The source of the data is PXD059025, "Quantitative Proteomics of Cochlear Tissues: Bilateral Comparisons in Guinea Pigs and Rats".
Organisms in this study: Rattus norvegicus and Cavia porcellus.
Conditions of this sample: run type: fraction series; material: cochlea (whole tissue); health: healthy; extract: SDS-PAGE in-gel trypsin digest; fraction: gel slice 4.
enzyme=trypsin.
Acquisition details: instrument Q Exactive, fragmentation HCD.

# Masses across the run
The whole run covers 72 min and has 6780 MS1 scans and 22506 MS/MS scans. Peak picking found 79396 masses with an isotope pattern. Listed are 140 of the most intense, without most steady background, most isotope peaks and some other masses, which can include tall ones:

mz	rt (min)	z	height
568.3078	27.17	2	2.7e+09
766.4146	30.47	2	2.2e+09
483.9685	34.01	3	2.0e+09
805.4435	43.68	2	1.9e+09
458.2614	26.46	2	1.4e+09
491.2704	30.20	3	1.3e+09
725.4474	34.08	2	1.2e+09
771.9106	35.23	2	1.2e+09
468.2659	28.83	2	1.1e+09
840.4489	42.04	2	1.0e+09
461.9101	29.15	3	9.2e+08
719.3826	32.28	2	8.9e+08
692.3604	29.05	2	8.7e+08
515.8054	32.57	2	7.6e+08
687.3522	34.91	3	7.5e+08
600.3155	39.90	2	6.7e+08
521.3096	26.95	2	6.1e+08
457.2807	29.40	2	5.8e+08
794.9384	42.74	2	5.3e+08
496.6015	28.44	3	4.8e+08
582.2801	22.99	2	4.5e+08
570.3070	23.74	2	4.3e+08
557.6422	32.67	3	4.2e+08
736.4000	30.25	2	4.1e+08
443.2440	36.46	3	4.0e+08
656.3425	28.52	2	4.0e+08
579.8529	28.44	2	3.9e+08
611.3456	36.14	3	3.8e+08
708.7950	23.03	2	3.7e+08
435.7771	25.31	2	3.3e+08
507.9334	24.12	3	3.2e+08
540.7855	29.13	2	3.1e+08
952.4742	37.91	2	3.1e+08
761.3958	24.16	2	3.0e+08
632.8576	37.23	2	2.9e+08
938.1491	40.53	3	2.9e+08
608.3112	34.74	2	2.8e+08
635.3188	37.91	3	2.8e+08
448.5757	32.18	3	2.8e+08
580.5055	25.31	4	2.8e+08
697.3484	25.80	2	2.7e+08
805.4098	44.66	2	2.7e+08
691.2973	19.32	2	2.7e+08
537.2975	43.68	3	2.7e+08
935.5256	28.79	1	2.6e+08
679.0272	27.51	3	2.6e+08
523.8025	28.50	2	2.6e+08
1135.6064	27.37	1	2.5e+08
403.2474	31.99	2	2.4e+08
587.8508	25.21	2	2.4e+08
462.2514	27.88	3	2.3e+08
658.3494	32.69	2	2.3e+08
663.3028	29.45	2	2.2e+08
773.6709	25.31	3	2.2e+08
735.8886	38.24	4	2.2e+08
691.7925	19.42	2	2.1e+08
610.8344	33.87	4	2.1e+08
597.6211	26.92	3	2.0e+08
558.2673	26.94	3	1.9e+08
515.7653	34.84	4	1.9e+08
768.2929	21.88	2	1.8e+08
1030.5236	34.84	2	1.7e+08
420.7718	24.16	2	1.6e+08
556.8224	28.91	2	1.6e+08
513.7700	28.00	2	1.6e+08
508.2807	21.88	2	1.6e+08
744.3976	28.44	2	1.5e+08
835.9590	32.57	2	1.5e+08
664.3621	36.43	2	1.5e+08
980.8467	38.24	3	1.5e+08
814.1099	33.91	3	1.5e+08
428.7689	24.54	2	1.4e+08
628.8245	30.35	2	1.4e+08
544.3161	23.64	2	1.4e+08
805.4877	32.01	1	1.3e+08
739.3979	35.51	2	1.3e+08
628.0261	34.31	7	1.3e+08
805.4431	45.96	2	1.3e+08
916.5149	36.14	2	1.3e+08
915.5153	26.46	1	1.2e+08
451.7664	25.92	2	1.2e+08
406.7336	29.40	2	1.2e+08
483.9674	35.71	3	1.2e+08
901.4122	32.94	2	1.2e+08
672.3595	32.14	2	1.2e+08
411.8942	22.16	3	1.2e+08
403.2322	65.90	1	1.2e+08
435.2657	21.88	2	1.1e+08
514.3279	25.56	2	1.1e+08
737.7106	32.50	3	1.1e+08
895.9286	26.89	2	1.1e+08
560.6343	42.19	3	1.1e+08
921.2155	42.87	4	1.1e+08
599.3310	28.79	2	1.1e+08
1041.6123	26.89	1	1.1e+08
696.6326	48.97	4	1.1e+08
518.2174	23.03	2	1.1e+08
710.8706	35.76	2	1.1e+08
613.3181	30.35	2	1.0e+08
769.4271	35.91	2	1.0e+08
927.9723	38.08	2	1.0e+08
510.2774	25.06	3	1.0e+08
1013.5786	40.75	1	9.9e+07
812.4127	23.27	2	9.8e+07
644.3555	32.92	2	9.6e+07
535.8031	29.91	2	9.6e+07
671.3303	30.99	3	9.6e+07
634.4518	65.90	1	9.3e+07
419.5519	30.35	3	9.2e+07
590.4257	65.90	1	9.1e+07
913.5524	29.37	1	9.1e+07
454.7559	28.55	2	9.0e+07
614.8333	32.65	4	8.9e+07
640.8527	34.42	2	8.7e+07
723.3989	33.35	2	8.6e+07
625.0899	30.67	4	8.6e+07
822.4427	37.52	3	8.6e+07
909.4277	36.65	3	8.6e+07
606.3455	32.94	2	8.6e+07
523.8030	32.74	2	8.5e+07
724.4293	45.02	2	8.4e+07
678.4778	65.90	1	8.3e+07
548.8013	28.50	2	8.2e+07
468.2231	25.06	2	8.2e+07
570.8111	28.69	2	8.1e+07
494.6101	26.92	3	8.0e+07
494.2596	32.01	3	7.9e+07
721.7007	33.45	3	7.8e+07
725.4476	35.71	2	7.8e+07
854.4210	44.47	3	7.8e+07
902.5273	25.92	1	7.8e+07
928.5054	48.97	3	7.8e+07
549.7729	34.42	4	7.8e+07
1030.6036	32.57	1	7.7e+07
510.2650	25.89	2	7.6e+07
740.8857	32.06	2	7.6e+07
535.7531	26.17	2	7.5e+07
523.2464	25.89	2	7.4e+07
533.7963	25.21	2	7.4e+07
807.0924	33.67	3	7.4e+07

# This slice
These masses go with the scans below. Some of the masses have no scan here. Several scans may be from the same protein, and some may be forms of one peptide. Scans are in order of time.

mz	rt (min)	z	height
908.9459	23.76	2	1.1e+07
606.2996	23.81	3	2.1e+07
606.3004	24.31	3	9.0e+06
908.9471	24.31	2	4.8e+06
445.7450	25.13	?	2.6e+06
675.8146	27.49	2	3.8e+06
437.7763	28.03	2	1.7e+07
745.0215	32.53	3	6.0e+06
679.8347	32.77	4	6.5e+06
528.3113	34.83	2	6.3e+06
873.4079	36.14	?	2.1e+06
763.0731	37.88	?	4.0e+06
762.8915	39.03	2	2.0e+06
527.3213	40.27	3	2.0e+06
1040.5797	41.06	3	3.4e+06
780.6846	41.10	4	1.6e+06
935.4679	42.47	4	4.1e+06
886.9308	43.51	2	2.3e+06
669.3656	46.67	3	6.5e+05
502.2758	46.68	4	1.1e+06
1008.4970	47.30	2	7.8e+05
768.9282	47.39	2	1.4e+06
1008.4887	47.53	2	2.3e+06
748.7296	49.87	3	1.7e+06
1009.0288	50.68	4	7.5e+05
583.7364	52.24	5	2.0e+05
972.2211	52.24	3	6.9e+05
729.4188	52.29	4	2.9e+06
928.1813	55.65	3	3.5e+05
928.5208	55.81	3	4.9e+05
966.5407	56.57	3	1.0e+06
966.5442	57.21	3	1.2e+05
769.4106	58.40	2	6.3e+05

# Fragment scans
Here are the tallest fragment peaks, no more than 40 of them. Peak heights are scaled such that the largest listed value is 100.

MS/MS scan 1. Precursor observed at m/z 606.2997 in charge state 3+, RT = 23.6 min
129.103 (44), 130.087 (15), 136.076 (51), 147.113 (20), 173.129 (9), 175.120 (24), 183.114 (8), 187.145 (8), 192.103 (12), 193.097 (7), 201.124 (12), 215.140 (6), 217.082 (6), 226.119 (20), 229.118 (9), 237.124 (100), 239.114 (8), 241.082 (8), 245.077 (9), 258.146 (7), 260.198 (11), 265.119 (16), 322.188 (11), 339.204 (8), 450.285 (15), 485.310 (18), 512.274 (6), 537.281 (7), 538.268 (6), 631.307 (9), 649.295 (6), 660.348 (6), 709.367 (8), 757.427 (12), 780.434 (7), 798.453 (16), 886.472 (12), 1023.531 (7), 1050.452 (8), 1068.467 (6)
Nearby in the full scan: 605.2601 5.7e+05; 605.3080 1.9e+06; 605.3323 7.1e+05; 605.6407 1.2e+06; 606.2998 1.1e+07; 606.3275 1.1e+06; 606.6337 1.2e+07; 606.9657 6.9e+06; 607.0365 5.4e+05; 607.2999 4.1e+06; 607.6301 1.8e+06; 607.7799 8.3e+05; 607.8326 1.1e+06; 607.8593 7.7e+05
Annotation:
- y1 +K, 147.113
- y2 +L, 260.198
- y4 +PQ, 485.310
- y7 +ASN, 757.427
- y8 +E, 886.472
- y9 +H, 1023.531
- y9^2+, 512.274
- b2 +TY, 265.119
- y1-18, 129.103
- y1-17, 130.087
- a2, 237.124
- LT-28 internal, 187.145
- LT internal, 215.140
- PQ internal, 226.119
- TH internal, 239.114
- PQL internal, 339.204
- imm Y, 136.076
Peptide matches:
1. TYEEGLTHEASNPQLK (prob. 0.90)
Protein: Stress-induced-phosphoprotein 1 (STIP1, A0A286XCL4)

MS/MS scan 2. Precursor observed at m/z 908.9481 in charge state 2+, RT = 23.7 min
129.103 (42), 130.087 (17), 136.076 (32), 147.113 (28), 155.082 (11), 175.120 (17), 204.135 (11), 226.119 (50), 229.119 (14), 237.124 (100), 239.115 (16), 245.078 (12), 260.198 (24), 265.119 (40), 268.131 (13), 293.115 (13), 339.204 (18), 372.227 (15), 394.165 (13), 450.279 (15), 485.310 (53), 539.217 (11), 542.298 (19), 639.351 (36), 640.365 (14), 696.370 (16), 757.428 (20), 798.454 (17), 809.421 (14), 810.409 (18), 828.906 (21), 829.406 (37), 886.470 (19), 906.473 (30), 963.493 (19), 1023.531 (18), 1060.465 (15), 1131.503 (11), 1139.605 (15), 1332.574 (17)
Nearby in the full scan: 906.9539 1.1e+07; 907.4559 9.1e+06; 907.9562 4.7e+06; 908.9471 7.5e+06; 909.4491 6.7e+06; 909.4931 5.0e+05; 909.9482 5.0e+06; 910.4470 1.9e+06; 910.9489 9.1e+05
The same neutral mass as scan 1, in a different charge state and at about the same time. Shared peaks include scan 1's b2, y1, y2, y4, y7, y8 and y9.
Annotation:
- y1 +K, 147.113
- y2 +L, 260.198
- y4 +PQ, 485.310
- y7 +ASN, 757.428
- y8 +E, 886.470
- y9 +H, 1023.531
- b2 +TY, 265.119
- b3 +E, 394.165
- b9, 1060.465
- b10 +A, 1131.503
- b12 +SN, 1332.574
- y1-18, 129.103
- y1-17, 130.087
- a2, 237.124
- PQ internal, 226.119
- TH internal, 239.115
- YE internal, 293.115
- PQL internal, 339.204
- imm Y, 136.076
Peptide matches:
1. TYEEGLTHEASNPQLK (prob. 0.99)
Protein: Stress-induced-phosphoprotein 1 (STIP1, A0A286XCL4)

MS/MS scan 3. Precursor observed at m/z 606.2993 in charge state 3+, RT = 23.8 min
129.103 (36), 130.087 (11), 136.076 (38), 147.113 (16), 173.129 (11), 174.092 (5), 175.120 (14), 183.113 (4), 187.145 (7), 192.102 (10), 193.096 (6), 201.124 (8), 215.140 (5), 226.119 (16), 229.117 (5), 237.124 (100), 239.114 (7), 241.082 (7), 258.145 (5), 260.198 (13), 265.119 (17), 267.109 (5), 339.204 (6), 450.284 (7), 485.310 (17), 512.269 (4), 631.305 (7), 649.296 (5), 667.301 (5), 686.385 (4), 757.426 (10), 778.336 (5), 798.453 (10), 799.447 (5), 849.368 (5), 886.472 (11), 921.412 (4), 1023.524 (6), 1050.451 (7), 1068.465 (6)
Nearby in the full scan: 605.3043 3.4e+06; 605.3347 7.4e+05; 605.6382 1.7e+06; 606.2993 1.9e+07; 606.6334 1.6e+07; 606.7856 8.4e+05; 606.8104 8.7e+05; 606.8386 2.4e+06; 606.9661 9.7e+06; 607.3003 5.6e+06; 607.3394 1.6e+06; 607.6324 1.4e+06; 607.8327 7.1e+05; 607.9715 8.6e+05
Same precursor as scan 1 and at about the same time. Shared peaks include scan 1's b2, y1, y2, y4, y7, y8, y9 and y9^2+.
Annotation:
- y1 +K, 147.113
- y2 +L, 260.198
- y4 +PQ, 485.310
- y6 +SN, 686.385
- y7 +A, 757.426
- y8 +E, 886.472
- y9 +H, 1023.524
- y9^2+, 512.269
- b2 +TY, 265.119
- y1-18, 129.103
- y1-17, 130.087
- a2, 237.124
- LT-28 internal, 187.145
- LT internal, 215.140
- PQ internal, 226.119
- TH internal, 239.114
- HE internal, 267.109
- PQL internal, 339.204
- imm Y, 136.076
Peptide matches:
1. TYEEGLTHEASNPQLK (prob. 0.99)
Protein: Stress-induced-phosphoprotein 1 (STIP1, A0A286XCL4)

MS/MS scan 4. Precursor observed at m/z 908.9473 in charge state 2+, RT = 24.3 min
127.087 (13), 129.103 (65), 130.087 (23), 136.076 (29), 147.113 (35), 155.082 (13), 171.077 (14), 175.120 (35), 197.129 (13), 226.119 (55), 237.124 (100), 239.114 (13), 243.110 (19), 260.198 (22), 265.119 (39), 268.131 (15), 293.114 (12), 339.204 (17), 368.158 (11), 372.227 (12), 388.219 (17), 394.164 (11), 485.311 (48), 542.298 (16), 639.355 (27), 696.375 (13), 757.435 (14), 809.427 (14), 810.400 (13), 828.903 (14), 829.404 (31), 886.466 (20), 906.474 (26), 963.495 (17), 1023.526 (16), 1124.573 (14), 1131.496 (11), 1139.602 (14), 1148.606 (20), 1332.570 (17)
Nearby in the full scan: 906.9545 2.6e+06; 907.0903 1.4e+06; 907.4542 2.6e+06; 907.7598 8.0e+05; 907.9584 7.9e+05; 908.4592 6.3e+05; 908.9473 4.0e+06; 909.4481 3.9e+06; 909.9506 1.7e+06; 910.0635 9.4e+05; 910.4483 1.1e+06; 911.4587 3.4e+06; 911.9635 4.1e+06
Same precursor as scan 2. Recurring here: that scan's b3, b10, b12, y1, y2, y4, y8 and y9.
Annotation:
- y1 +K, 147.113
- y2 +L, 260.198
- y4 +PQ, 485.311
- y8, 886.466
- y9 +H, 1023.526
- y10 +T, 1124.573
- b2 +TY, 265.119
- b3 +E, 394.164
- b10, 1131.496
- b12 +SN, 1332.570
- y1-18, 129.103
- y1-17, 130.087
- a2, 237.124
- PQ internal, 226.119
- TH internal, 239.114
- YE internal, 293.114
- PQL internal, 339.204
- THE internal, 368.158
- imm Y, 136.076
Peptide matches:
1. TYEEGLTHEASNPQLK (prob. 0.99)
Protein: Stress-induced-phosphoprotein 1 (STIP1, A0A286XCL4)

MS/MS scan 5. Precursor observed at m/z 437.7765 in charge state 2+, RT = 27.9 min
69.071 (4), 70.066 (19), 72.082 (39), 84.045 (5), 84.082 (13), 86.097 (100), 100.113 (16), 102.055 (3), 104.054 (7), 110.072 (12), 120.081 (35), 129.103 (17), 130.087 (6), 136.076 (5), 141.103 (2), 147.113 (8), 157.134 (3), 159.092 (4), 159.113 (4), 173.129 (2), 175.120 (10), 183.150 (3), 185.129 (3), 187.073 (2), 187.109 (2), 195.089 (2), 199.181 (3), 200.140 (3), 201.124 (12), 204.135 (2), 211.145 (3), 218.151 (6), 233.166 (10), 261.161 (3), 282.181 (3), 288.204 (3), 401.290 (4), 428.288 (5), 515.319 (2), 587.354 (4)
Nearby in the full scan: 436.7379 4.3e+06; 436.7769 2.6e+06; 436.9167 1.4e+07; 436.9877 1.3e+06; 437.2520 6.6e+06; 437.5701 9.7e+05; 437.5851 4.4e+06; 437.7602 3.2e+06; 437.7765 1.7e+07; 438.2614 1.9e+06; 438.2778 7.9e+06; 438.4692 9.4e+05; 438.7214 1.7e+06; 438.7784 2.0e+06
Annotation:
- y1 +K, 147.113
- y2 +A, 218.151
- y4 +PL, 428.288
- y5 +S, 515.319
- b2 +IF, 261.161
- y1-18, 129.103
- y1-17, 130.087
- y2-18, 200.140
- y2-17, 201.124
- a2, 233.166
- LA-28 internal, 157.134
- VS-28 internal, 159.113
- PL-28 internal, 183.150
- LA internal, 185.129
- VS internal, 187.109
- PL internal, 211.145
- PLA internal, 282.181
- imm P, 70.066
- imm V, 72.082
- imm K-17, 84.082
- imm L/I, 86.097
- imm F, 120.081
Peptide matches:
1. IFVSPLAK (prob. 0.99)
Protein: Acetyltransferase component of pyruvate dehydrogenase complex (DLAT, A0A286Y2Z4)

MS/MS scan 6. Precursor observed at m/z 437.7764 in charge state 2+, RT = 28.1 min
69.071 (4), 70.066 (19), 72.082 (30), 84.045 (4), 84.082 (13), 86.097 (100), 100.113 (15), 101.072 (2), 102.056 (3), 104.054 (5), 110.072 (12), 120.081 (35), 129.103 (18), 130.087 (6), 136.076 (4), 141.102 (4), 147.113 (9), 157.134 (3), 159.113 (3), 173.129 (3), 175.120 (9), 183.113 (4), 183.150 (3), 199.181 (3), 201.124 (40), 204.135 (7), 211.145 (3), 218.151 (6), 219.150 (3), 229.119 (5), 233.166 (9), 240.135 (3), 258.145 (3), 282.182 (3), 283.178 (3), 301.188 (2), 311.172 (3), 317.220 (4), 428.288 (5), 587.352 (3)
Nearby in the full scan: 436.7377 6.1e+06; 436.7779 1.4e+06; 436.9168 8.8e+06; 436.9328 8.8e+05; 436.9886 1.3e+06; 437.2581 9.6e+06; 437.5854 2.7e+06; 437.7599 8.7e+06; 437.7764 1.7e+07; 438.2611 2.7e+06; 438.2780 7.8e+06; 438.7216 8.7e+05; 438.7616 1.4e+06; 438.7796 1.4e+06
Same precursor as scan 5 and at about the same time. The peaks in common include scan 5's y1, y2 and y4.
Annotation:
- y1 +K, 147.113
- y2 +A, 218.151
- y4 +PL, 428.288
- y1-18, 129.103
- y1-17, 130.087
- y2-17, 201.124
- a2, 233.166
- PL-28 internal, 183.150
- PL internal, 211.145
- PLA internal, 282.182
- imm P, 70.066
- imm V, 72.082
- imm K-17, 84.082
- imm L/I, 86.097
- imm F, 120.081
Peptide matches:
1. IFVSPLAK (prob. 0.85)
Protein: Acetyltransferase component of pyruvate dehydrogenase complex (DLAT, A0A286Y2Z4)

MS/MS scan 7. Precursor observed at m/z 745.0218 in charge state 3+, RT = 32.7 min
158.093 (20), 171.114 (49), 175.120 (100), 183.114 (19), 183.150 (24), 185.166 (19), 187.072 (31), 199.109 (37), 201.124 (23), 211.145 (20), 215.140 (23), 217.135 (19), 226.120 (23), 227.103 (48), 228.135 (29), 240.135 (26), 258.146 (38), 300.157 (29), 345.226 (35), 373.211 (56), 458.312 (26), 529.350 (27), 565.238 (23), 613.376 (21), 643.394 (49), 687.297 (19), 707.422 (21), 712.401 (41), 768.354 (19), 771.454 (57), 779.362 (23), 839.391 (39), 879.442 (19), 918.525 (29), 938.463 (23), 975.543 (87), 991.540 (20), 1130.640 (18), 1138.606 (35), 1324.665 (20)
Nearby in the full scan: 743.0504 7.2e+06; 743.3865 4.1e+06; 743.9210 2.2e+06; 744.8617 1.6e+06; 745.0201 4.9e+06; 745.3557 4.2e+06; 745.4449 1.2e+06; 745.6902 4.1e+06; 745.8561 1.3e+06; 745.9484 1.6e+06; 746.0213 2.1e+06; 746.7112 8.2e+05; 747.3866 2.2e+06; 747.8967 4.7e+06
Annotation: nothing assigned
Peptide matches: no reliable match

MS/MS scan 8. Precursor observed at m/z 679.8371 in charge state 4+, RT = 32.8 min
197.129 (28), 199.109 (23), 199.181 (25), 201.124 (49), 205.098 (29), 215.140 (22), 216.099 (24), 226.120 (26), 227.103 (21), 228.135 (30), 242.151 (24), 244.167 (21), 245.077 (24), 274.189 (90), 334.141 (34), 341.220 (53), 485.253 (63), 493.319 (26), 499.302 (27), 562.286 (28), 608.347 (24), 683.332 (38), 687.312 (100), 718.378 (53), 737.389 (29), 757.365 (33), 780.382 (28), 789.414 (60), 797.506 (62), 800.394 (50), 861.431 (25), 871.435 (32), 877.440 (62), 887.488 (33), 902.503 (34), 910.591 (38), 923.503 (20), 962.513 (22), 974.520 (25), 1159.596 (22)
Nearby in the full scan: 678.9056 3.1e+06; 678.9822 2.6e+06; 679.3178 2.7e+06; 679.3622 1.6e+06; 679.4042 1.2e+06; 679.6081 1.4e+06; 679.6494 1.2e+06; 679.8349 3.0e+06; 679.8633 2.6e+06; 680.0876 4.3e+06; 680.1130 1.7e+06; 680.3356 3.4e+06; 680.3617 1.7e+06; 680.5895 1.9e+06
Annotation:
- y4, 493.319
- y5 +D, 608.347
- y6 +E, 737.389
- y2-17, 201.124
Peptide matches:
1. AVEDKIEWLESHQDADIEDFKAK (prob. 0.60)
Protein: 78 kDa glucose-regulated protein (Hspa5, H0VLM3), if the peptide is right
Probably co-isolated: AFTHTAQYDEAISDYFR, charge 3, m/z 678.98; its peaks: y3 485.253, y5 687.312, b7 757.365, y6 800.394, y7 871.435

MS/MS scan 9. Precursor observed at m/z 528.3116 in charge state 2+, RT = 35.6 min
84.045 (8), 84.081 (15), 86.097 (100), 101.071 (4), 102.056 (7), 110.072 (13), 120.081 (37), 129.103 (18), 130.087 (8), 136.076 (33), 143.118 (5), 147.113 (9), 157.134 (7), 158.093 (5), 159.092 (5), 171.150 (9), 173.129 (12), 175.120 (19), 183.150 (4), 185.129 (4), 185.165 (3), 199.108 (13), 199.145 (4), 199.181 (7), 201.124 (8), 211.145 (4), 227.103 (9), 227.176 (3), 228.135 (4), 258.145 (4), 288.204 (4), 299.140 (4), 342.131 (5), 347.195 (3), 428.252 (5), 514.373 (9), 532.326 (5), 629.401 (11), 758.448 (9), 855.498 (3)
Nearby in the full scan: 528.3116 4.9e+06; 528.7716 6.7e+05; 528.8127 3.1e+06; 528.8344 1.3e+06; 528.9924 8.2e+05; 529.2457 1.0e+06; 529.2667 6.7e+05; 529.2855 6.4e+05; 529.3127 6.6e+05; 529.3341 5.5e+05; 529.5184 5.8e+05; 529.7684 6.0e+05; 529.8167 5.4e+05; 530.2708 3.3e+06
Annotation:
- y1 +R, 175.120
- y2 +L, 288.204
- y4 +LL, 514.373
- y5 +D, 629.401
- y6 +E, 758.448
- y7 +P, 855.498
- y7^2+, 428.252
- b2 +LS, 201.124
- y1-17, 158.093
- a2, 173.129
- PE-28 internal, 199.108
- LL-28 internal, 199.181
- PE internal, 227.103
- LL internal, 227.176
- PED internal, 342.131
- imm E-18, 84.045
- imm L/I, 86.097
- imm E, 102.056
Peptide matches:
1. LSPEDLLLR (prob. 0.99)
Protein: Lymphocyte cytosolic protein 1 (LCP1, H0UXD2)

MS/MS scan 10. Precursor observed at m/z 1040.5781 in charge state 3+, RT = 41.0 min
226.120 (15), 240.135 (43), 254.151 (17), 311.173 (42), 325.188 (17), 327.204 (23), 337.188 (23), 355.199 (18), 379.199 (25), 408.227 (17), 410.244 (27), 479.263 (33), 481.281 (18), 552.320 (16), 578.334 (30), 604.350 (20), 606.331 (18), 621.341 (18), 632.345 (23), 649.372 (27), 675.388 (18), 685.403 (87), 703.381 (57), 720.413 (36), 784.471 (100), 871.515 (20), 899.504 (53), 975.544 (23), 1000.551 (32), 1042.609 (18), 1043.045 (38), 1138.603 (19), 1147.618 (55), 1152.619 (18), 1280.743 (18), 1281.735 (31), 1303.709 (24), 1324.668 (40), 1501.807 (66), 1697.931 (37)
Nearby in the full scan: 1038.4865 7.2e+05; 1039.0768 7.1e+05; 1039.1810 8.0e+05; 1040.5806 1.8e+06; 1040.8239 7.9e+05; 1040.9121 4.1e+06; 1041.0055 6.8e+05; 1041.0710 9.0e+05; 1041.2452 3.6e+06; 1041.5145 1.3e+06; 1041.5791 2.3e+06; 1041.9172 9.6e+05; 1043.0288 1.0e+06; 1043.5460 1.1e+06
Annotation:
- y6, 685.403
- y7 +V, 784.471
- y8 +D, 899.504
- y9 +T, 1000.551
- y10 +F, 1147.618
- y12 +GV, 1303.709
- y14 +PT, 1501.807
- y16 +PV, 1697.931
- b3 +AAP, 240.135
- b4 +A, 311.173
- b5 +P, 408.227
- b6 +A, 479.263
- b8 +AA, 621.341
- b9 +V, 720.413
- PGV internal, 254.151
- PGVA internal, 325.188
- APAP internal, 337.188
- VPTG internal, 355.199
- PPPS internal, 379.199
- PAAAV internal, 410.244
Peptide matches:
1. AAPAPAAAVPPPSPGVAPVPTGVFTDVPVSNIR (prob. 0.90)
Protein: Acetyltransferase component of pyruvate dehydrogenase complex (DLAT, A0A286Y2Z4)

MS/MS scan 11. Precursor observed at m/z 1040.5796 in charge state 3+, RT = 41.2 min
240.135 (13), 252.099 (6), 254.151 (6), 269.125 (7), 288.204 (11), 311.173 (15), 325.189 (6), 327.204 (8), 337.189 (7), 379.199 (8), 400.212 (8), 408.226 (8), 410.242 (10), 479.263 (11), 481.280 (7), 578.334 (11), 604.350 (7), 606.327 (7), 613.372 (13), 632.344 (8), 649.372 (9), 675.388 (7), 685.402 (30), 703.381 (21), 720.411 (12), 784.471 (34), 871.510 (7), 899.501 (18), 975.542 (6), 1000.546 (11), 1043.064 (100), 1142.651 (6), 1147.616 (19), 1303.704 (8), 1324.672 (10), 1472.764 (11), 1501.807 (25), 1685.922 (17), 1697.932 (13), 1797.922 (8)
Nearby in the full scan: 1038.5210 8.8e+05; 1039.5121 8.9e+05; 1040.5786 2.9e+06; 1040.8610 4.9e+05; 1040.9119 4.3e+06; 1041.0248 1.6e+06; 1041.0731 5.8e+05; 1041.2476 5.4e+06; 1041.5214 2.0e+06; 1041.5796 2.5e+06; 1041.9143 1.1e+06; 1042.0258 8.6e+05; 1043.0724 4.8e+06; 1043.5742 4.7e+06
Same precursor as scan 10 and at about the same time. The peaks in common include that scan's y6, y7, y8, y9, y10, y12, y14 and y16.
Annotation:
- y2 +IR, 288.204
- y6, 685.402
- y7 +V, 784.471
- y8 +D, 899.501
- y9 +T, 1000.546
- y10 +F, 1147.616
- y12 +GV, 1303.704
- y14 +PT, 1501.807
- y16 +PV, 1697.932
- b3 +AAP, 240.135
- b4 +A, 311.173
- b5 +P, 408.226
- b6 +A, 479.263
- b9 +AAV, 720.411
- PGV internal, 254.151
- PGVA internal, 325.189
- APAP internal, 337.189
- PPPS internal, 379.199
- PAAAV internal, 410.242
Peptide matches:
1. AAPAPAAAVPPPSPGVAPVPTGVFTDVPVSNIR (prob. 0.85)
Protein: Acetyltransferase component of pyruvate dehydrogenase complex (DLAT, A0A286Y2Z4)

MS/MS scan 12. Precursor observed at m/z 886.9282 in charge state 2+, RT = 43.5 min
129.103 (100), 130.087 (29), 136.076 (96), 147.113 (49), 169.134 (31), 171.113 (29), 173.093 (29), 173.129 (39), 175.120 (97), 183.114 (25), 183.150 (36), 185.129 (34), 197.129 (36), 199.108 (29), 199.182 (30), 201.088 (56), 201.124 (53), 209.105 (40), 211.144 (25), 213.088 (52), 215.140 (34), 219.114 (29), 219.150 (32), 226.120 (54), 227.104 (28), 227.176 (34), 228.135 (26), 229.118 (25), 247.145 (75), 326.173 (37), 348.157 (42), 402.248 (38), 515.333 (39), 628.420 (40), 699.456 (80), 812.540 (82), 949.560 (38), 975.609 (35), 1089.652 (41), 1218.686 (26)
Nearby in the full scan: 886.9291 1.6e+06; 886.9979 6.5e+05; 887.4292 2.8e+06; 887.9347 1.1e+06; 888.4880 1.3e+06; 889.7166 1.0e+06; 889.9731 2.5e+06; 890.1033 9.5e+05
Annotation: nothing assigned
Peptide matches: none found

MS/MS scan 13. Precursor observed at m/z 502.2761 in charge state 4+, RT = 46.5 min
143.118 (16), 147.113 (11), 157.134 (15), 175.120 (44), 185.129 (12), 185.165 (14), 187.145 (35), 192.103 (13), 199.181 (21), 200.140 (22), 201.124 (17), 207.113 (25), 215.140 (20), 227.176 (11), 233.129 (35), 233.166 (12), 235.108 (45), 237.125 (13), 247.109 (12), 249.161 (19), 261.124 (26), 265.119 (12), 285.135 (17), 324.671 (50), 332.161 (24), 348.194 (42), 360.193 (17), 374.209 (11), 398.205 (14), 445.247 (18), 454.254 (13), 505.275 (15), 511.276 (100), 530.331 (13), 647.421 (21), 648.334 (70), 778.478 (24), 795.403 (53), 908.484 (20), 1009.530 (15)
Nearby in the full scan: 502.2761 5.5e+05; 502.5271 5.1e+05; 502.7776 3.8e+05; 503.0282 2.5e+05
Annotation:
- y1 +R, 175.120
- y4 +AHA, 454.254
- y5 +G, 511.276
- y6 +H, 648.334
- y6^2+, 324.671
- y7 +F, 795.403
- y7^2+, 398.205
- y8 +L, 908.484
- y9 +T, 1009.530
- y9^2+, 505.275
- b2 +YA, 235.108
- b3 +L, 348.194
- a2, 207.113
- AL-28 internal, 157.134
- AL internal, 185.129
- TL-28 internal, 187.145
- LL-28 internal, 199.181
- TL internal, 215.140
- LL internal, 227.176
- PY-28 internal, 233.129
- YT-28 internal, 237.125
- YT-18 internal, 247.109
- PY internal, 261.124
- YT internal, 265.119
- FH internal, 285.135
- LPY internal, 374.209
Peptide matches:
1. YALLPYLYTLFHGAHAR (prob. 0.99)
Protein: Lysosomal alpha-glucosidase (GAA, H0V6Y7)

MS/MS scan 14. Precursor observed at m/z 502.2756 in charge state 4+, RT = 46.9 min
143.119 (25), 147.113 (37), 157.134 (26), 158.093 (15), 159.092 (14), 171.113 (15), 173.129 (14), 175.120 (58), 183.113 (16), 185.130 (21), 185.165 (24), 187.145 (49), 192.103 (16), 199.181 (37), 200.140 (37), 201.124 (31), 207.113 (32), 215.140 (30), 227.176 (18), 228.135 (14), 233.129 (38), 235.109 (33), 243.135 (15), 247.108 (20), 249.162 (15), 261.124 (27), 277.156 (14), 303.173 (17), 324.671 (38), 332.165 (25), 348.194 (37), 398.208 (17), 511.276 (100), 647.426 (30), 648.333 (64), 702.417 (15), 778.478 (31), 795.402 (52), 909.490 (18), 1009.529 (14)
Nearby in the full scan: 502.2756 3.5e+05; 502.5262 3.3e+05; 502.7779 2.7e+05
The same precursor as scan 13 and at about the same time. Recurring here: scan 13's b3, y1, y5, y6, y6^2+, y7, y7^2+ and y9.
Annotation:
- y1 +R, 175.120
- y5, 511.276
- y6 +H, 648.333
- y6^2+, 324.671
- y7 +F, 795.402
- y7^2+, 398.208
- y9 +TL, 1009.529
- b2 +YA, 235.109
- b3 +L, 348.194
- y1-17, 158.093
- a2, 207.113
- AL-28 internal, 157.134
- AL internal, 185.130
- TL-28 internal, 187.145
- LL-28 internal, 199.181
- TL internal, 215.140
- LL internal, 227.176
- PY-28 internal, 233.129
- YL-28 internal, 249.162
- PY internal, 261.124
- YL internal, 277.156
Peptide matches:
1. YALLPYLYTLFHGAHAR (prob. 0.90)
Protein: Lysosomal alpha-glucosidase (GAA, H0V6Y7)

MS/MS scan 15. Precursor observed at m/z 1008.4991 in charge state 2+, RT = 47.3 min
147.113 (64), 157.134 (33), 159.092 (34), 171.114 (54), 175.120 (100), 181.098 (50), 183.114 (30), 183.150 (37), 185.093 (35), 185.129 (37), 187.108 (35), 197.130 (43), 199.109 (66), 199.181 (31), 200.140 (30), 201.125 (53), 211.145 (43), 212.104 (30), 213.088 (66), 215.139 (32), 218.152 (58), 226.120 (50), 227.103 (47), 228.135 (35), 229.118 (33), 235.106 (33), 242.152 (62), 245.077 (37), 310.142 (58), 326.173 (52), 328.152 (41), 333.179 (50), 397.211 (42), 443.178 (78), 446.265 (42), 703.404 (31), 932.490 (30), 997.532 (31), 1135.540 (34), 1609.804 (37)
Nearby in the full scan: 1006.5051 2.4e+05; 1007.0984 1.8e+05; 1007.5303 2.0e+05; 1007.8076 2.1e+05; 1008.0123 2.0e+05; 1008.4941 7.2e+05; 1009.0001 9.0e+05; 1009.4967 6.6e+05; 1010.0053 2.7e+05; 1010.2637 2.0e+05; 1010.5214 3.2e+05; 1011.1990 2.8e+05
Annotation:
- y1 +K, 147.113
- y2 +A, 218.152
- y3 +D, 333.179
- y4 +I, 446.265
- y7 +SAV, 703.404
- y2-18, 200.140
- y2-17, 201.125
Peptide matches:
1. VGDPTEDFGTFFSAVIDAK (prob. 0.90)
Protein: Multifunctional fusion protein (ALDH4A1, A0A286XK04)

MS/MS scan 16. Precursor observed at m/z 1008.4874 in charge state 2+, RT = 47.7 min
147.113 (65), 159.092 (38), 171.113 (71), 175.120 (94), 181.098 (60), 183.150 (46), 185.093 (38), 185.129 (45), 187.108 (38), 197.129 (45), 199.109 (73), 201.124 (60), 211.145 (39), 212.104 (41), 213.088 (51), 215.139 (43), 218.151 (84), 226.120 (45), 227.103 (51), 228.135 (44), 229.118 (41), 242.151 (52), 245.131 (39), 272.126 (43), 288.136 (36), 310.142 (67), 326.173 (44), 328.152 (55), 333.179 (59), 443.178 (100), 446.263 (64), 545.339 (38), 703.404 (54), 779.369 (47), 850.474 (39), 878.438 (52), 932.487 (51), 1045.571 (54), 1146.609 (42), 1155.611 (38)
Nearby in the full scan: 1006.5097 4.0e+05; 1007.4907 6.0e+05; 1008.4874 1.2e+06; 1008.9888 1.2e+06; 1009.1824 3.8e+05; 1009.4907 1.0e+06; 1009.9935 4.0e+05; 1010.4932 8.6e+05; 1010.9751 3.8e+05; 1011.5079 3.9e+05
The same precursor as scan 15 and at about the same time. Shared peaks include scan 15's y1, y2, y3, y4 and y7.
Annotation:
- y1 +K, 147.113
- y2 +A, 218.151
- y3 +D, 333.179
- y4 +I, 446.263
- y7 +SAV, 703.404
- y8 +F, 850.474
- y11 +GTF, 1155.611
- b3 +VGD, 272.126
- y2-17, 201.124
- PTE-18 internal, 310.142
- PTE internal, 328.152
- DPTE internal, 443.178
Peptide matches:
1. VGDPTEDFGTFFSAVIDAK (prob. 0.99)
Protein: Multifunctional fusion protein (ALDH4A1, A0A286XK04)

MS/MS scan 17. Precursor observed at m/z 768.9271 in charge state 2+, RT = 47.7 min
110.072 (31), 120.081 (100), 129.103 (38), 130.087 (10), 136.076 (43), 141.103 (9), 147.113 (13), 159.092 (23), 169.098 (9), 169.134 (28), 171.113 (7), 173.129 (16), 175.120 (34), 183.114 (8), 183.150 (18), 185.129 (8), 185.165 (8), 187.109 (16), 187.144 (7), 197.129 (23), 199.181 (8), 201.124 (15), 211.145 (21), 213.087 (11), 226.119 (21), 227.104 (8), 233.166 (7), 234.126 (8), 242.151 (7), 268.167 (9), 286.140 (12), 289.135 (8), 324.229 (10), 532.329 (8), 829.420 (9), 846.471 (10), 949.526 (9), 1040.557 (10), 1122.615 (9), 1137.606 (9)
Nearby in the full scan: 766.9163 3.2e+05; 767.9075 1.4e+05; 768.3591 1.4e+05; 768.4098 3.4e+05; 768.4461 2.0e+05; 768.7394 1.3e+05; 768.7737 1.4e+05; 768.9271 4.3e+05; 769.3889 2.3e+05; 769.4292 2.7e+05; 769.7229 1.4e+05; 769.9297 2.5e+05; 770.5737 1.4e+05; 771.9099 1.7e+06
Annotation:
- y1 +R, 175.120
- y4 +PFL, 532.329
- y6 +WQ, 846.471
- y8 +YL, 1122.615
- y6-17, 829.420
- imm F, 120.081
- imm Y, 136.076
- imm W, 159.092
Peptide matches:
1. AFPVYLWQPFLR (prob. 0.90)
Protein: Niban apoptosis regulator 1 (H0VH41)

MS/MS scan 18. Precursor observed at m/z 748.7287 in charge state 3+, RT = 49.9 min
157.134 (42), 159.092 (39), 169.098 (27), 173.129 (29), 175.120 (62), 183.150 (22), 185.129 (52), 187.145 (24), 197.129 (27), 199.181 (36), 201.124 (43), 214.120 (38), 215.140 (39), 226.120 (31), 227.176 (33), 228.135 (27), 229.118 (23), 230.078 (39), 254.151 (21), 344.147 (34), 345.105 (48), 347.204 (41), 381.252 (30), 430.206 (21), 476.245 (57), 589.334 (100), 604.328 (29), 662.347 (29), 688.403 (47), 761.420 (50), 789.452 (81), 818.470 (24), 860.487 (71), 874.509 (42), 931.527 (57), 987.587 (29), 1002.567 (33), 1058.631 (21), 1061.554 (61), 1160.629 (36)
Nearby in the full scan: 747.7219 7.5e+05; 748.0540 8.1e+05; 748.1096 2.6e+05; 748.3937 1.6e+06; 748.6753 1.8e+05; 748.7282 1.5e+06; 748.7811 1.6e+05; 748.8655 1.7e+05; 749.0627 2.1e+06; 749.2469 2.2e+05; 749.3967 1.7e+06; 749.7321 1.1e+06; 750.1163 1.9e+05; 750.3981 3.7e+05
Annotation:
- y4, 476.245
- y5 +K, 604.328
- y7 +TL, 818.470
- y9 +NE, 1061.554
- y10 +V, 1160.629
- b2 +VN, 214.120
- imm W, 159.092
Peptide matches:
1. VNDDIIINWVNETLKEAEK at M+1 (prob. 0.85)
Protein: Lymphocyte cytosolic protein 1 (LCP1, H0UXD2)

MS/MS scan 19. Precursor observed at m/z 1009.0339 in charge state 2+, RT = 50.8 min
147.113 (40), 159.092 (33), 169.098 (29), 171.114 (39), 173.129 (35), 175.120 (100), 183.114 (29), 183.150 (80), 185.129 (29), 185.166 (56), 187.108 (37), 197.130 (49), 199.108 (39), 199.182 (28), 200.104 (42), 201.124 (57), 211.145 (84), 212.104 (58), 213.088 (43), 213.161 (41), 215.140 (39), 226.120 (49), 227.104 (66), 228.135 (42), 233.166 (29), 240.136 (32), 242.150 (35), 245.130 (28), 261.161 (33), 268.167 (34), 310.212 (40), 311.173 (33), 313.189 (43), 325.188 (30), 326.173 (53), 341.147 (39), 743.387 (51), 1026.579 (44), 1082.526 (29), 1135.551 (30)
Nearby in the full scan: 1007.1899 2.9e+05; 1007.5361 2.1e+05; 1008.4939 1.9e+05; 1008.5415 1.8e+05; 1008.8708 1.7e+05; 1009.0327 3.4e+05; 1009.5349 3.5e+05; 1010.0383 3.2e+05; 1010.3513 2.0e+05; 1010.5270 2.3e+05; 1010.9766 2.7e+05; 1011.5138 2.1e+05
Annotation: nothing assigned
Peptide matches: unidentified

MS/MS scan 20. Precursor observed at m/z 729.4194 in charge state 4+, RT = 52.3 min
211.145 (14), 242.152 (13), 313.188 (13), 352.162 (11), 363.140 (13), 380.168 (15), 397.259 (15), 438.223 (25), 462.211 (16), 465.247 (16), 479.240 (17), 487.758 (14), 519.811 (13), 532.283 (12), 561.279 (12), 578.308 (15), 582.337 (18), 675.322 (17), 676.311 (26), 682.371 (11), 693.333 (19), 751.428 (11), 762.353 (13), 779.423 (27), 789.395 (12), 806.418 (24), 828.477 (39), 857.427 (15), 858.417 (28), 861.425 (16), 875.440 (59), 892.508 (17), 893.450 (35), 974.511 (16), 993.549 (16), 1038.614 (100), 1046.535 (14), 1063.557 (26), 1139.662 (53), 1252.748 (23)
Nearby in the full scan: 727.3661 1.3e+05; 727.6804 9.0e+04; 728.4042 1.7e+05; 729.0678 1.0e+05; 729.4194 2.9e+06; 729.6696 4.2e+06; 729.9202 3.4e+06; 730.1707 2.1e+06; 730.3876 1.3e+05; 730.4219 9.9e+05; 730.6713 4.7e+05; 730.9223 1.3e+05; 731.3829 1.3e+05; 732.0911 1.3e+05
Annotation:
- y3 +HIK, 397.259
- y5 +NA, 582.337
- y7 +VF, 828.477
- y9 +PI, 1038.614
- y9^2+, 519.811
- y10 +T, 1139.662
- y11 +I, 1252.748
- b3 +QNH, 380.168
- b4 +V, 479.240
- b5 +V, 578.308
- b6 +D, 693.333
- b7 +I, 806.418
- b8 +S, 893.450
- b10 +VA, 1063.557
- b10^2+, 532.283
- b3-17, 363.140
- b4-17, 462.211
- b5-17, 561.279
- b6-18, 675.322
- b6-17, 676.311
- b7-17, 789.395
- b8-18, 875.440
- b8-18^2+, 438.223
- b9-18, 974.511
- b9-18^2+, 487.758
- b10-17, 1046.535
- PI internal, 211.145
- AGL internal, 242.152
- AAGL internal, 313.188
Peptide matches:
1. QNHVVDISVAVSTAAGLITPIVFNAHIK (prob. 0.90)
Protein: Acetyltransferase component of pyruvate dehydrogenase complex (DLAT, A0A286Y2Z4)

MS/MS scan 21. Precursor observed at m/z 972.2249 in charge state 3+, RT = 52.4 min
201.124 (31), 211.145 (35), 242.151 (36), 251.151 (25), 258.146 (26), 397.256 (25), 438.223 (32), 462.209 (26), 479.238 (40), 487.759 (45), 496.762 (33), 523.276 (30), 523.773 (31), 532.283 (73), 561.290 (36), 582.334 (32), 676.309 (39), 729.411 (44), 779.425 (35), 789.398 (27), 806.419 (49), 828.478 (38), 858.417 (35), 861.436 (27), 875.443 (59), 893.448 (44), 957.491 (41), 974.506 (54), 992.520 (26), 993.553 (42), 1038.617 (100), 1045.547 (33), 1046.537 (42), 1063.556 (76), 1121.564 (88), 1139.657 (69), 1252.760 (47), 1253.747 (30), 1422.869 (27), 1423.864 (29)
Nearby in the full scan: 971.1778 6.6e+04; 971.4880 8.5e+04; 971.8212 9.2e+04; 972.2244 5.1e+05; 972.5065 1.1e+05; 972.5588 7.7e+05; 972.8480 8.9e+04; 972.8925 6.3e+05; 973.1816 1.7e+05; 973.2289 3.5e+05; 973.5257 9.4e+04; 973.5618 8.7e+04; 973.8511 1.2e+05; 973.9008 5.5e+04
Same neutral mass as scan 20, in a different charge state and at about the same time. The peaks in common include that scan's b10, b10^2+, y3, y5, y7, y9, y10 and y11.
Annotation:
- y3 +HIK, 397.256
- y5 +NA, 582.334
- y6 +F, 729.411
- y7 +V, 828.478
- y9 +PI, 1038.617
- y10 +T, 1139.657
- y11 +I, 1252.760
- y13 +GL, 1422.869
- b4, 479.238
- b7 +VDI, 806.419
- b8 +S, 893.448
- b9 +V, 992.520
- b9^2+, 496.762
- b10 +A, 1063.556
- b10^2+, 532.283
- b4-17, 462.209
- b6-17, 676.309
- b7-17, 789.398
- b8-18, 875.443
- b8-18^2+, 438.223
- b9-18, 974.506
- b9-18^2+, 487.759
- b10-18, 1045.547
- b10-17, 1046.537
- b10-18^2+, 523.276
- b10-17^2+, 523.773
- IS internal, 201.124
- PI internal, 211.145
- AGL internal, 242.151
- HI internal, 251.151
- SVA internal, 258.146
- y13 isotope, 1423.864
Peptide matches:
1. QNHVVDISVAVSTAAGLITPIVFNAHIK (prob. 0.90)
Protein: Acetyltransferase component of pyruvate dehydrogenase complex (DLAT, A0A286Y2Z4)

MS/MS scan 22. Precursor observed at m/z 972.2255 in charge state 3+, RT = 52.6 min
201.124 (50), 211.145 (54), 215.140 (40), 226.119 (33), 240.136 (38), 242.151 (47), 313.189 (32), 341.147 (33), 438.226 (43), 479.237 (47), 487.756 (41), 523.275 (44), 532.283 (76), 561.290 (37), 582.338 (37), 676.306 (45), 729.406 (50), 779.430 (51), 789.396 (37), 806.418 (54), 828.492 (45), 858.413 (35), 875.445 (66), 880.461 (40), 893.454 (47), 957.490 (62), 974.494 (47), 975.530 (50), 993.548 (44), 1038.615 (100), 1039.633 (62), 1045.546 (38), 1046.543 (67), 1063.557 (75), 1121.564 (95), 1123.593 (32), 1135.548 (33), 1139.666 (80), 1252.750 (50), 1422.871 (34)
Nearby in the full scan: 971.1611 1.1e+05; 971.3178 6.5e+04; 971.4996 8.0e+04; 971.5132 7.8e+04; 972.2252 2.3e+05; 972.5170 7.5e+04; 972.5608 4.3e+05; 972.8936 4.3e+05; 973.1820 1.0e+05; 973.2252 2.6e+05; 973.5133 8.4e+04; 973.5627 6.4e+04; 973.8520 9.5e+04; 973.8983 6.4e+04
The same precursor as scan 21 and at about the same time. Recurring here: scan 21's b10, b10^2+, y5, y6, y9, y10, y11 and y13.
Annotation:
- y5, 582.338
- y6 +F, 729.406
- y9 +PIV, 1038.615
- y10 +T, 1139.666
- y11 +I, 1252.750
- y13 +GL, 1422.871
- b4, 479.237
- b7 +VDI, 806.418
- b8 +S, 893.454
- b10 +VA, 1063.557
- b10^2+, 532.283
- b5-17, 561.290
- b6-17, 676.306
- b7-17, 789.396
- b8-18, 875.445
- b8-18^2+, 438.226
- b9-18^2+, 487.756
- b10-18, 1045.546
- b10-17, 1046.543
- b10-18^2+, 523.275
- IS internal, 201.124
- PI internal, 211.145
- IT internal, 215.140
- AGL internal, 242.151
- AAGL internal, 313.189
Peptide matches:
1. QNHVVDISVAVSTAAGLITPIVFNAHIK (prob. 0.90)
Protein: Acetyltransferase component of pyruvate dehydrogenase complex (DLAT, A0A286Y2Z4)

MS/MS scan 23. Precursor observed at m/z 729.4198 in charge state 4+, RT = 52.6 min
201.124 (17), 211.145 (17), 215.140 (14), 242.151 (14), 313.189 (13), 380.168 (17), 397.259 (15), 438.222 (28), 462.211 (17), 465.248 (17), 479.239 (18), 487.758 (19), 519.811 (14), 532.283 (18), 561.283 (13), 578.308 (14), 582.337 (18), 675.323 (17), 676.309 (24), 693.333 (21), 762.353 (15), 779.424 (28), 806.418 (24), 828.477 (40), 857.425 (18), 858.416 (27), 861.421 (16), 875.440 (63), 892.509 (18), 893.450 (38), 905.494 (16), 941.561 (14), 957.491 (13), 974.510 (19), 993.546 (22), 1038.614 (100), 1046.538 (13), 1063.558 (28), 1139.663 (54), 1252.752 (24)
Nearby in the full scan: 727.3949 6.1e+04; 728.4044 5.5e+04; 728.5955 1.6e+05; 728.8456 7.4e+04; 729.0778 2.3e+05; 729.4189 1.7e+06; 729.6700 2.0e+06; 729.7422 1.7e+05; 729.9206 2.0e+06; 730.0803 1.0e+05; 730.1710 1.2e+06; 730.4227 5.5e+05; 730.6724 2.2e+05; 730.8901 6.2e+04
The same precursor as scan 20 and at about the same time. Shared peaks include scan 20's b10^2+, y3, y5, y7, y9, y9^2+, y10 and y11.
Annotation:
- y3 +HIK, 397.259
- y5 +NA, 582.337
- y7 +VF, 828.477
- y8 +I, 941.561
- y9 +P, 1038.614
- y9^2+, 519.811
- y10 +T, 1139.663
- y11 +I, 1252.752
- b3 +QNH, 380.168
- b4 +V, 479.239
- b5 +V, 578.308
- b6 +D, 693.333
- b7 +I, 806.418
- b8 +S, 893.450
- b10 +VA, 1063.558
- b10^2+, 532.283
- b4-17, 462.211
- b5-17, 561.283
- b6-18, 675.323
- b6-17, 676.309
- b8-18, 875.440
- b8-18^2+, 438.222
- b9-18, 974.510
- b9-18^2+, 487.758
- b10-17, 1046.538
- IS internal, 201.124
- PI internal, 211.145
- IT internal, 215.140
- AGL internal, 242.151
- AAGL internal, 313.189
Peptide matches:
1. QNHVVDISVAVSTAAGLITPIVFNAHIK (prob. 0.90)
Protein: Acetyltransferase component of pyruvate dehydrogenase complex (DLAT, A0A286Y2Z4)

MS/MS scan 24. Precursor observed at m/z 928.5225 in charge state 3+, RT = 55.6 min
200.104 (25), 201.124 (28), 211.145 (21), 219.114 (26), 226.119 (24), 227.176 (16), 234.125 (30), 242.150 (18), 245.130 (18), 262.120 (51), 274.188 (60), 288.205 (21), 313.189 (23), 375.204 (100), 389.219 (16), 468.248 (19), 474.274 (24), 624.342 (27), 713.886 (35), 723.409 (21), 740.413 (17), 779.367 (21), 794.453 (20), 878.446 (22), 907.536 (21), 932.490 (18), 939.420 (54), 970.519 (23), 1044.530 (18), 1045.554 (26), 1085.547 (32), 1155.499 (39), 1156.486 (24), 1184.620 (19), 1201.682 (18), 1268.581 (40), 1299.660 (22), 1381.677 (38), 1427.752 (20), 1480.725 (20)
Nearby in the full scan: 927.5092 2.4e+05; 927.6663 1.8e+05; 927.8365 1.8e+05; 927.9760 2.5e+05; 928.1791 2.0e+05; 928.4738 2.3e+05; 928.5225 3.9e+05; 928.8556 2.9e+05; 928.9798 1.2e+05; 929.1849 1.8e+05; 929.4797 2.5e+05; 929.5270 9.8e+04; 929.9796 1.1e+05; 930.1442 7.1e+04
Annotation:
- y4, 468.248
- y6 +GV, 624.342
- y7 +V, 723.409
- y8 +A, 794.453
- y9 +L, 907.536
- b2 +AF, 219.114
- y2-17, 201.124
- y4-17^2+, 226.119
- y8-17^2+, 389.219
- b9-18, 1044.530
Peptide matches:
1. AFVTDWDKVTGTVAGLTLLAVGVYSAK at M+1 (prob. 0.60)
Protein: ATPase family AAA domain-containing protein 3A (ATAD3A, H0VY56), if the peptide is right

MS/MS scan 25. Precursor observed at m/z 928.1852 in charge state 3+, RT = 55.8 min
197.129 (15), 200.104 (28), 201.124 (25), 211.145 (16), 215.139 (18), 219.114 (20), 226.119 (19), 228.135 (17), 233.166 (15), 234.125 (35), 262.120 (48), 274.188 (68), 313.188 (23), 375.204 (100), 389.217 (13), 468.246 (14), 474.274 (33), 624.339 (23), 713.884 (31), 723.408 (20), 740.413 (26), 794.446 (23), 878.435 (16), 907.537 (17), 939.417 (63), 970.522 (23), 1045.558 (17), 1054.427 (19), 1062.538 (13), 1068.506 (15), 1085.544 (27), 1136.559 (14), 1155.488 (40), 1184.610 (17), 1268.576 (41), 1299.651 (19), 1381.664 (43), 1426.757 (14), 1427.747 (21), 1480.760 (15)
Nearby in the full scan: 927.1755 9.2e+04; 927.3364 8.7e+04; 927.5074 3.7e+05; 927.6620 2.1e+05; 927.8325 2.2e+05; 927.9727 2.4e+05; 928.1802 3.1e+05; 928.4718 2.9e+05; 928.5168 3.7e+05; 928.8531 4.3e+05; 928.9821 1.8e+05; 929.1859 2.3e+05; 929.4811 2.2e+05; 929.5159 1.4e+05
Annotation:
- y4, 468.246
- y6 +GV, 624.339
- y7 +V, 723.408
- y8 +A, 794.446
- y9 +L, 907.537
- b2 +AF, 219.114
- b9, 1062.538
- y2-17, 201.124
- y8-17^2+, 389.217
Peptide matches:
1. AFVTDWDKVTGTVAGLTLLAVGVYSAK (prob. 0.90)
Protein: ATPase family AAA domain-containing protein 3A (ATAD3A, H0VY56)

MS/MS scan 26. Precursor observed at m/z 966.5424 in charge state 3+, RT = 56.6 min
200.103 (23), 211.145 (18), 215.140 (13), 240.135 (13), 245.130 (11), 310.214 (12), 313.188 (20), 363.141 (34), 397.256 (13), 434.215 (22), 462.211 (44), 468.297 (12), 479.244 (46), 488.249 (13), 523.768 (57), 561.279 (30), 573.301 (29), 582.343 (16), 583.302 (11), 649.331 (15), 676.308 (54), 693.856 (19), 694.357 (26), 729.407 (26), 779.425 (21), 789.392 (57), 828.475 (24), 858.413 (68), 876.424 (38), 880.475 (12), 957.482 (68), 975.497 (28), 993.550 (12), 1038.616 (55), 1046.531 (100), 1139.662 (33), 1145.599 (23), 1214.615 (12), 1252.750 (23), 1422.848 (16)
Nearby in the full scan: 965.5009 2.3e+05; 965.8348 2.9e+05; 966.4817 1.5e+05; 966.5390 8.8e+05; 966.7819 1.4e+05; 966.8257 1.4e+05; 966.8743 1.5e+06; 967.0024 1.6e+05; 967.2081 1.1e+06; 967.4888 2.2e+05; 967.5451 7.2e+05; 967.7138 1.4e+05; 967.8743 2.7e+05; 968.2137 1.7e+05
Relative to scan 20, the neutral mass is about 17.04 Da lighter. Shared peaks include that scan's y3, y5, y7, y9, y10 and y11. Shifted by that mass, divided by the ion's charge: scan 20's b5 to 561.279, b7 to 789.392, b8 to 876.424, b10 to 1046.531, b10^2+ to 523.768.
Annotation:
- y3 +HIK, 397.256
- y4 +A, 468.297
- y5 +N, 582.343
- y6 +F, 729.407
- y7 +V, 828.475
- y9 +PI, 1038.616
- y10 +T, 1139.662
- y11 +I, 1252.750
- y13 +GL, 1422.848
- b3 +[Gln->pyro-Glu]-QNH, 363.141
- b4 +V, 462.211
- b5 +V, 561.279
- b6 +D, 676.308
- b7 +I, 789.392
- b8 +S, 876.424
- b9 +V, 975.497
- b9^2+, 488.249
- b10 +A, 1046.531
- b10^2+, 523.768
- b11 +V, 1145.599
- b11^2+, 573.301
- b8-18, 858.413
- b9-18, 957.482
- b9-18^2+, 479.244
- b12-18, 1214.615
- b14-18^2+, 693.856
- b14-17^2+, 694.357
- a4, 434.215
- AAG internal, 200.103
- PI internal, 211.145
- IT internal, 215.140
- PIV internal, 310.214
- AAGL internal, 313.188
Peptide matches:
1. [Gln->pyro-Glu]-QNHVVDISVAVSTAAGLITPIVFNAHIK (prob. 0.99)
Protein: Acetyltransferase component of pyruvate dehydrogenase complex (DLAT, A0A286Y2Z4)

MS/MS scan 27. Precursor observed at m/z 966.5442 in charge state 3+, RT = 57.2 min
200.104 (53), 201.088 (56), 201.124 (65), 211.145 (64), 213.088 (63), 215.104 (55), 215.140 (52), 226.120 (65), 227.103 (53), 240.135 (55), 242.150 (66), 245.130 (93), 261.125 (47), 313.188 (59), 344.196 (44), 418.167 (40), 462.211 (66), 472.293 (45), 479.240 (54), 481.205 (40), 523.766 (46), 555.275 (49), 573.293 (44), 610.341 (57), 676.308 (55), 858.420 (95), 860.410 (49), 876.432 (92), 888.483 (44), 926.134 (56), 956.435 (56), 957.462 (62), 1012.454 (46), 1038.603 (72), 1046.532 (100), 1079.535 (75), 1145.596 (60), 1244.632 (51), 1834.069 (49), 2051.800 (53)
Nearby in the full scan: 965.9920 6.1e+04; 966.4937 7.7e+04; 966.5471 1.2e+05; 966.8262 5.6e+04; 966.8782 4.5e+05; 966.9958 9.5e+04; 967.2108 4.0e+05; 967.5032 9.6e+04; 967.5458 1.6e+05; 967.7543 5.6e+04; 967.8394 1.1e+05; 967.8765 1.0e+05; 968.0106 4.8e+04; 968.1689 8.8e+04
Same precursor as scan 26. Recurring here: scan 26's b4, b6, b8, b10, b10^2+, b11, b11^2+ and y9.
Annotation:
- y9, 1038.603
- b4, 462.211
- b6 +VD, 676.308
- b8 +IS, 876.432
- b10 +VA, 1046.532
- b10^2+, 523.766
- b11 +V, 1145.596
- b11^2+, 573.293
- y18-18, 1834.069
- b8-18, 858.420
- b9-18, 957.462
- b9-18^2+, 479.240
- AAG internal, 200.104
- AGL internal, 242.150
- AAGL internal, 313.188
Peptide matches:
1. [Gln->pyro-Glu]-QNHVVDISVAVSTAAGLITPIVFNAHIK (prob. 0.60)
Protein: Acetyltransferase component of pyruvate dehydrogenase complex (DLAT, A0A286Y2Z4), if the peptide is right

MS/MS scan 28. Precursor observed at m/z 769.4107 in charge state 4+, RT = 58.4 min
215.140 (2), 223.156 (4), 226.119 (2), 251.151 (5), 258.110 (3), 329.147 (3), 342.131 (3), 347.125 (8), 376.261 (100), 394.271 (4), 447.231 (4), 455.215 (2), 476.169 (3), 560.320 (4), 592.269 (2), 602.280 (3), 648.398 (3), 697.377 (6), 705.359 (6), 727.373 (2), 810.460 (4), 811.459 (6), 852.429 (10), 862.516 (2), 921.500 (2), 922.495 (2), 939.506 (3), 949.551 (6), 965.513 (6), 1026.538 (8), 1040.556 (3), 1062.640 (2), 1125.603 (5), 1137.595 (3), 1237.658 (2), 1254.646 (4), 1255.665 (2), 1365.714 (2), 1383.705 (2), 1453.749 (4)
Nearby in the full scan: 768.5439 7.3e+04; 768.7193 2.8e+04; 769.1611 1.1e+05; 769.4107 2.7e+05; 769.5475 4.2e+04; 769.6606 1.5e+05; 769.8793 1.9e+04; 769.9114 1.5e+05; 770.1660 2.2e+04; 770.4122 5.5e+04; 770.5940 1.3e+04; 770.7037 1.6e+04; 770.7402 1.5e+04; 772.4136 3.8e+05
Annotation:
- y4, 447.231
- y5 +L, 560.320
- y6 +H, 697.377
- y7 +L, 810.460
- y8 +E, 939.506
- y9 +S, 1026.538
- y10 +V, 1125.603
- y11 +E, 1254.646
- y13 +AQ, 1453.749
- y13^2+, 727.373
- b2 +HI, 251.151
- b5 +PDE, 592.269
- b6 +I, 705.359
- b7 +F, 852.429
- b8 +L, 965.513
- y8-18, 921.500
- a2, 223.156
- AEQ internal, 329.147
- PDE internal, 342.131
- IPDE internal, 455.215
- PDEIF internal, 602.280
- y7 isotope, 811.459
- y8-18 isotope, 922.495
Peptide matches:
1. HIPDEIFLLTAEQIAQEVSELHLSQGR at M+1 (prob. 0.90)
Protein: Malic enzyme (ME3, H0V442)

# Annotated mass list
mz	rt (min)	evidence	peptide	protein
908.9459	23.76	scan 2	TYEEGLTHEASNPQLK	STIP1
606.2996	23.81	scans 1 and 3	TYEEGLTHEASNPQLK	STIP1
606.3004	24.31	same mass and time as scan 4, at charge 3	TYEEGLTHEASNPQLK	STIP1
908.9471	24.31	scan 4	TYEEGLTHEASNPQLK	STIP1
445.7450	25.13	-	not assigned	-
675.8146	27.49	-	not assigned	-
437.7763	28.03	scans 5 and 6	IFVSPLAK	DLAT
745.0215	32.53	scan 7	not assigned	-
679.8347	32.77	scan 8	AVEDKIEWLESHQDADIEDFKAK (uncertain)	Hspa5, if the peptide is right
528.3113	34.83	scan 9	LSPEDLLLR	LCP1
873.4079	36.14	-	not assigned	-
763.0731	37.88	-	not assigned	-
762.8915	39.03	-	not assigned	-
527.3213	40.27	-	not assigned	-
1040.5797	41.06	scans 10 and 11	AAPAPAAAVPPPSPGVAPVPTGVFTDVPVSNIR	DLAT
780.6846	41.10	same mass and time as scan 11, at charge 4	AAPAPAAAVPPPSPGVAPVPTGVFTDVPVSNIR	DLAT
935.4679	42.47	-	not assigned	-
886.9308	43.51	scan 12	not assigned	-
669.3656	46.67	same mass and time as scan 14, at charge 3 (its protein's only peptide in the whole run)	YALLPYLYTLFHGAHAR	GAA (rests on one peptide)
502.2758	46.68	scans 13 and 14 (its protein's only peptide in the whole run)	YALLPYLYTLFHGAHAR	GAA (rests on one peptide)
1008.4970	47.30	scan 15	VGDPTEDFGTFFSAVIDAK	ALDH4A1
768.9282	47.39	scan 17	AFPVYLWQPFLR	Niban apoptosis regulator 1 (H0VH41)
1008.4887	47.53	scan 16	VGDPTEDFGTFFSAVIDAK	ALDH4A1
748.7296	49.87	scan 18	VNDDIIINWVNETLKEAEK at M+1	LCP1
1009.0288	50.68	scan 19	not assigned	-
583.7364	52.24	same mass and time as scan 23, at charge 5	QNHVVDISVAVSTAAGLITPIVFNAHIK	DLAT
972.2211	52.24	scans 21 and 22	QNHVVDISVAVSTAAGLITPIVFNAHIK	DLAT
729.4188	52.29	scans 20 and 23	QNHVVDISVAVSTAAGLITPIVFNAHIK	DLAT
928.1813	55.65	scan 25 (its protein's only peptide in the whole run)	AFVTDWDKVTGTVAGLTLLAVGVYSAK	ATAD3A (rests on one peptide)
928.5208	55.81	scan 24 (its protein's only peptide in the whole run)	AFVTDWDKVTGTVAGLTLLAVGVYSAK at M+1 (uncertain)	ATAD3A, if the peptide is right (rests on one peptide)
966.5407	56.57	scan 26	[Gln->pyro-Glu]-QNHVVDISVAVSTAAGLITPIVFNAHIK	DLAT
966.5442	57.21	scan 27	[Gln->pyro-Glu]-QNHVVDISVAVSTAAGLITPIVFNAHIK (uncertain)	DLAT, if the peptide is right
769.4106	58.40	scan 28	HIPDEIFLLTAEQIAQEVSELHLSQGR at M+1	ME3

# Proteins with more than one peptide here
- Scans 5, 6, 10, 11, 20, 21, 22, 23 and 26: 3 peptides of Acetyltransferase component of pyruvate dehydrogenase complex (DLAT, A0A286Y2Z4). These scans cover residues 358-365, 400-432 and 508-535 of its 650 residues. Scan 27 may belong here too.
- Scans 9 and 18: 2 peptides of Lymphocyte cytosolic protein 1 (LCP1, H0UXD2). These scans cover residues 264-272 and 516-534 of its 627 residues.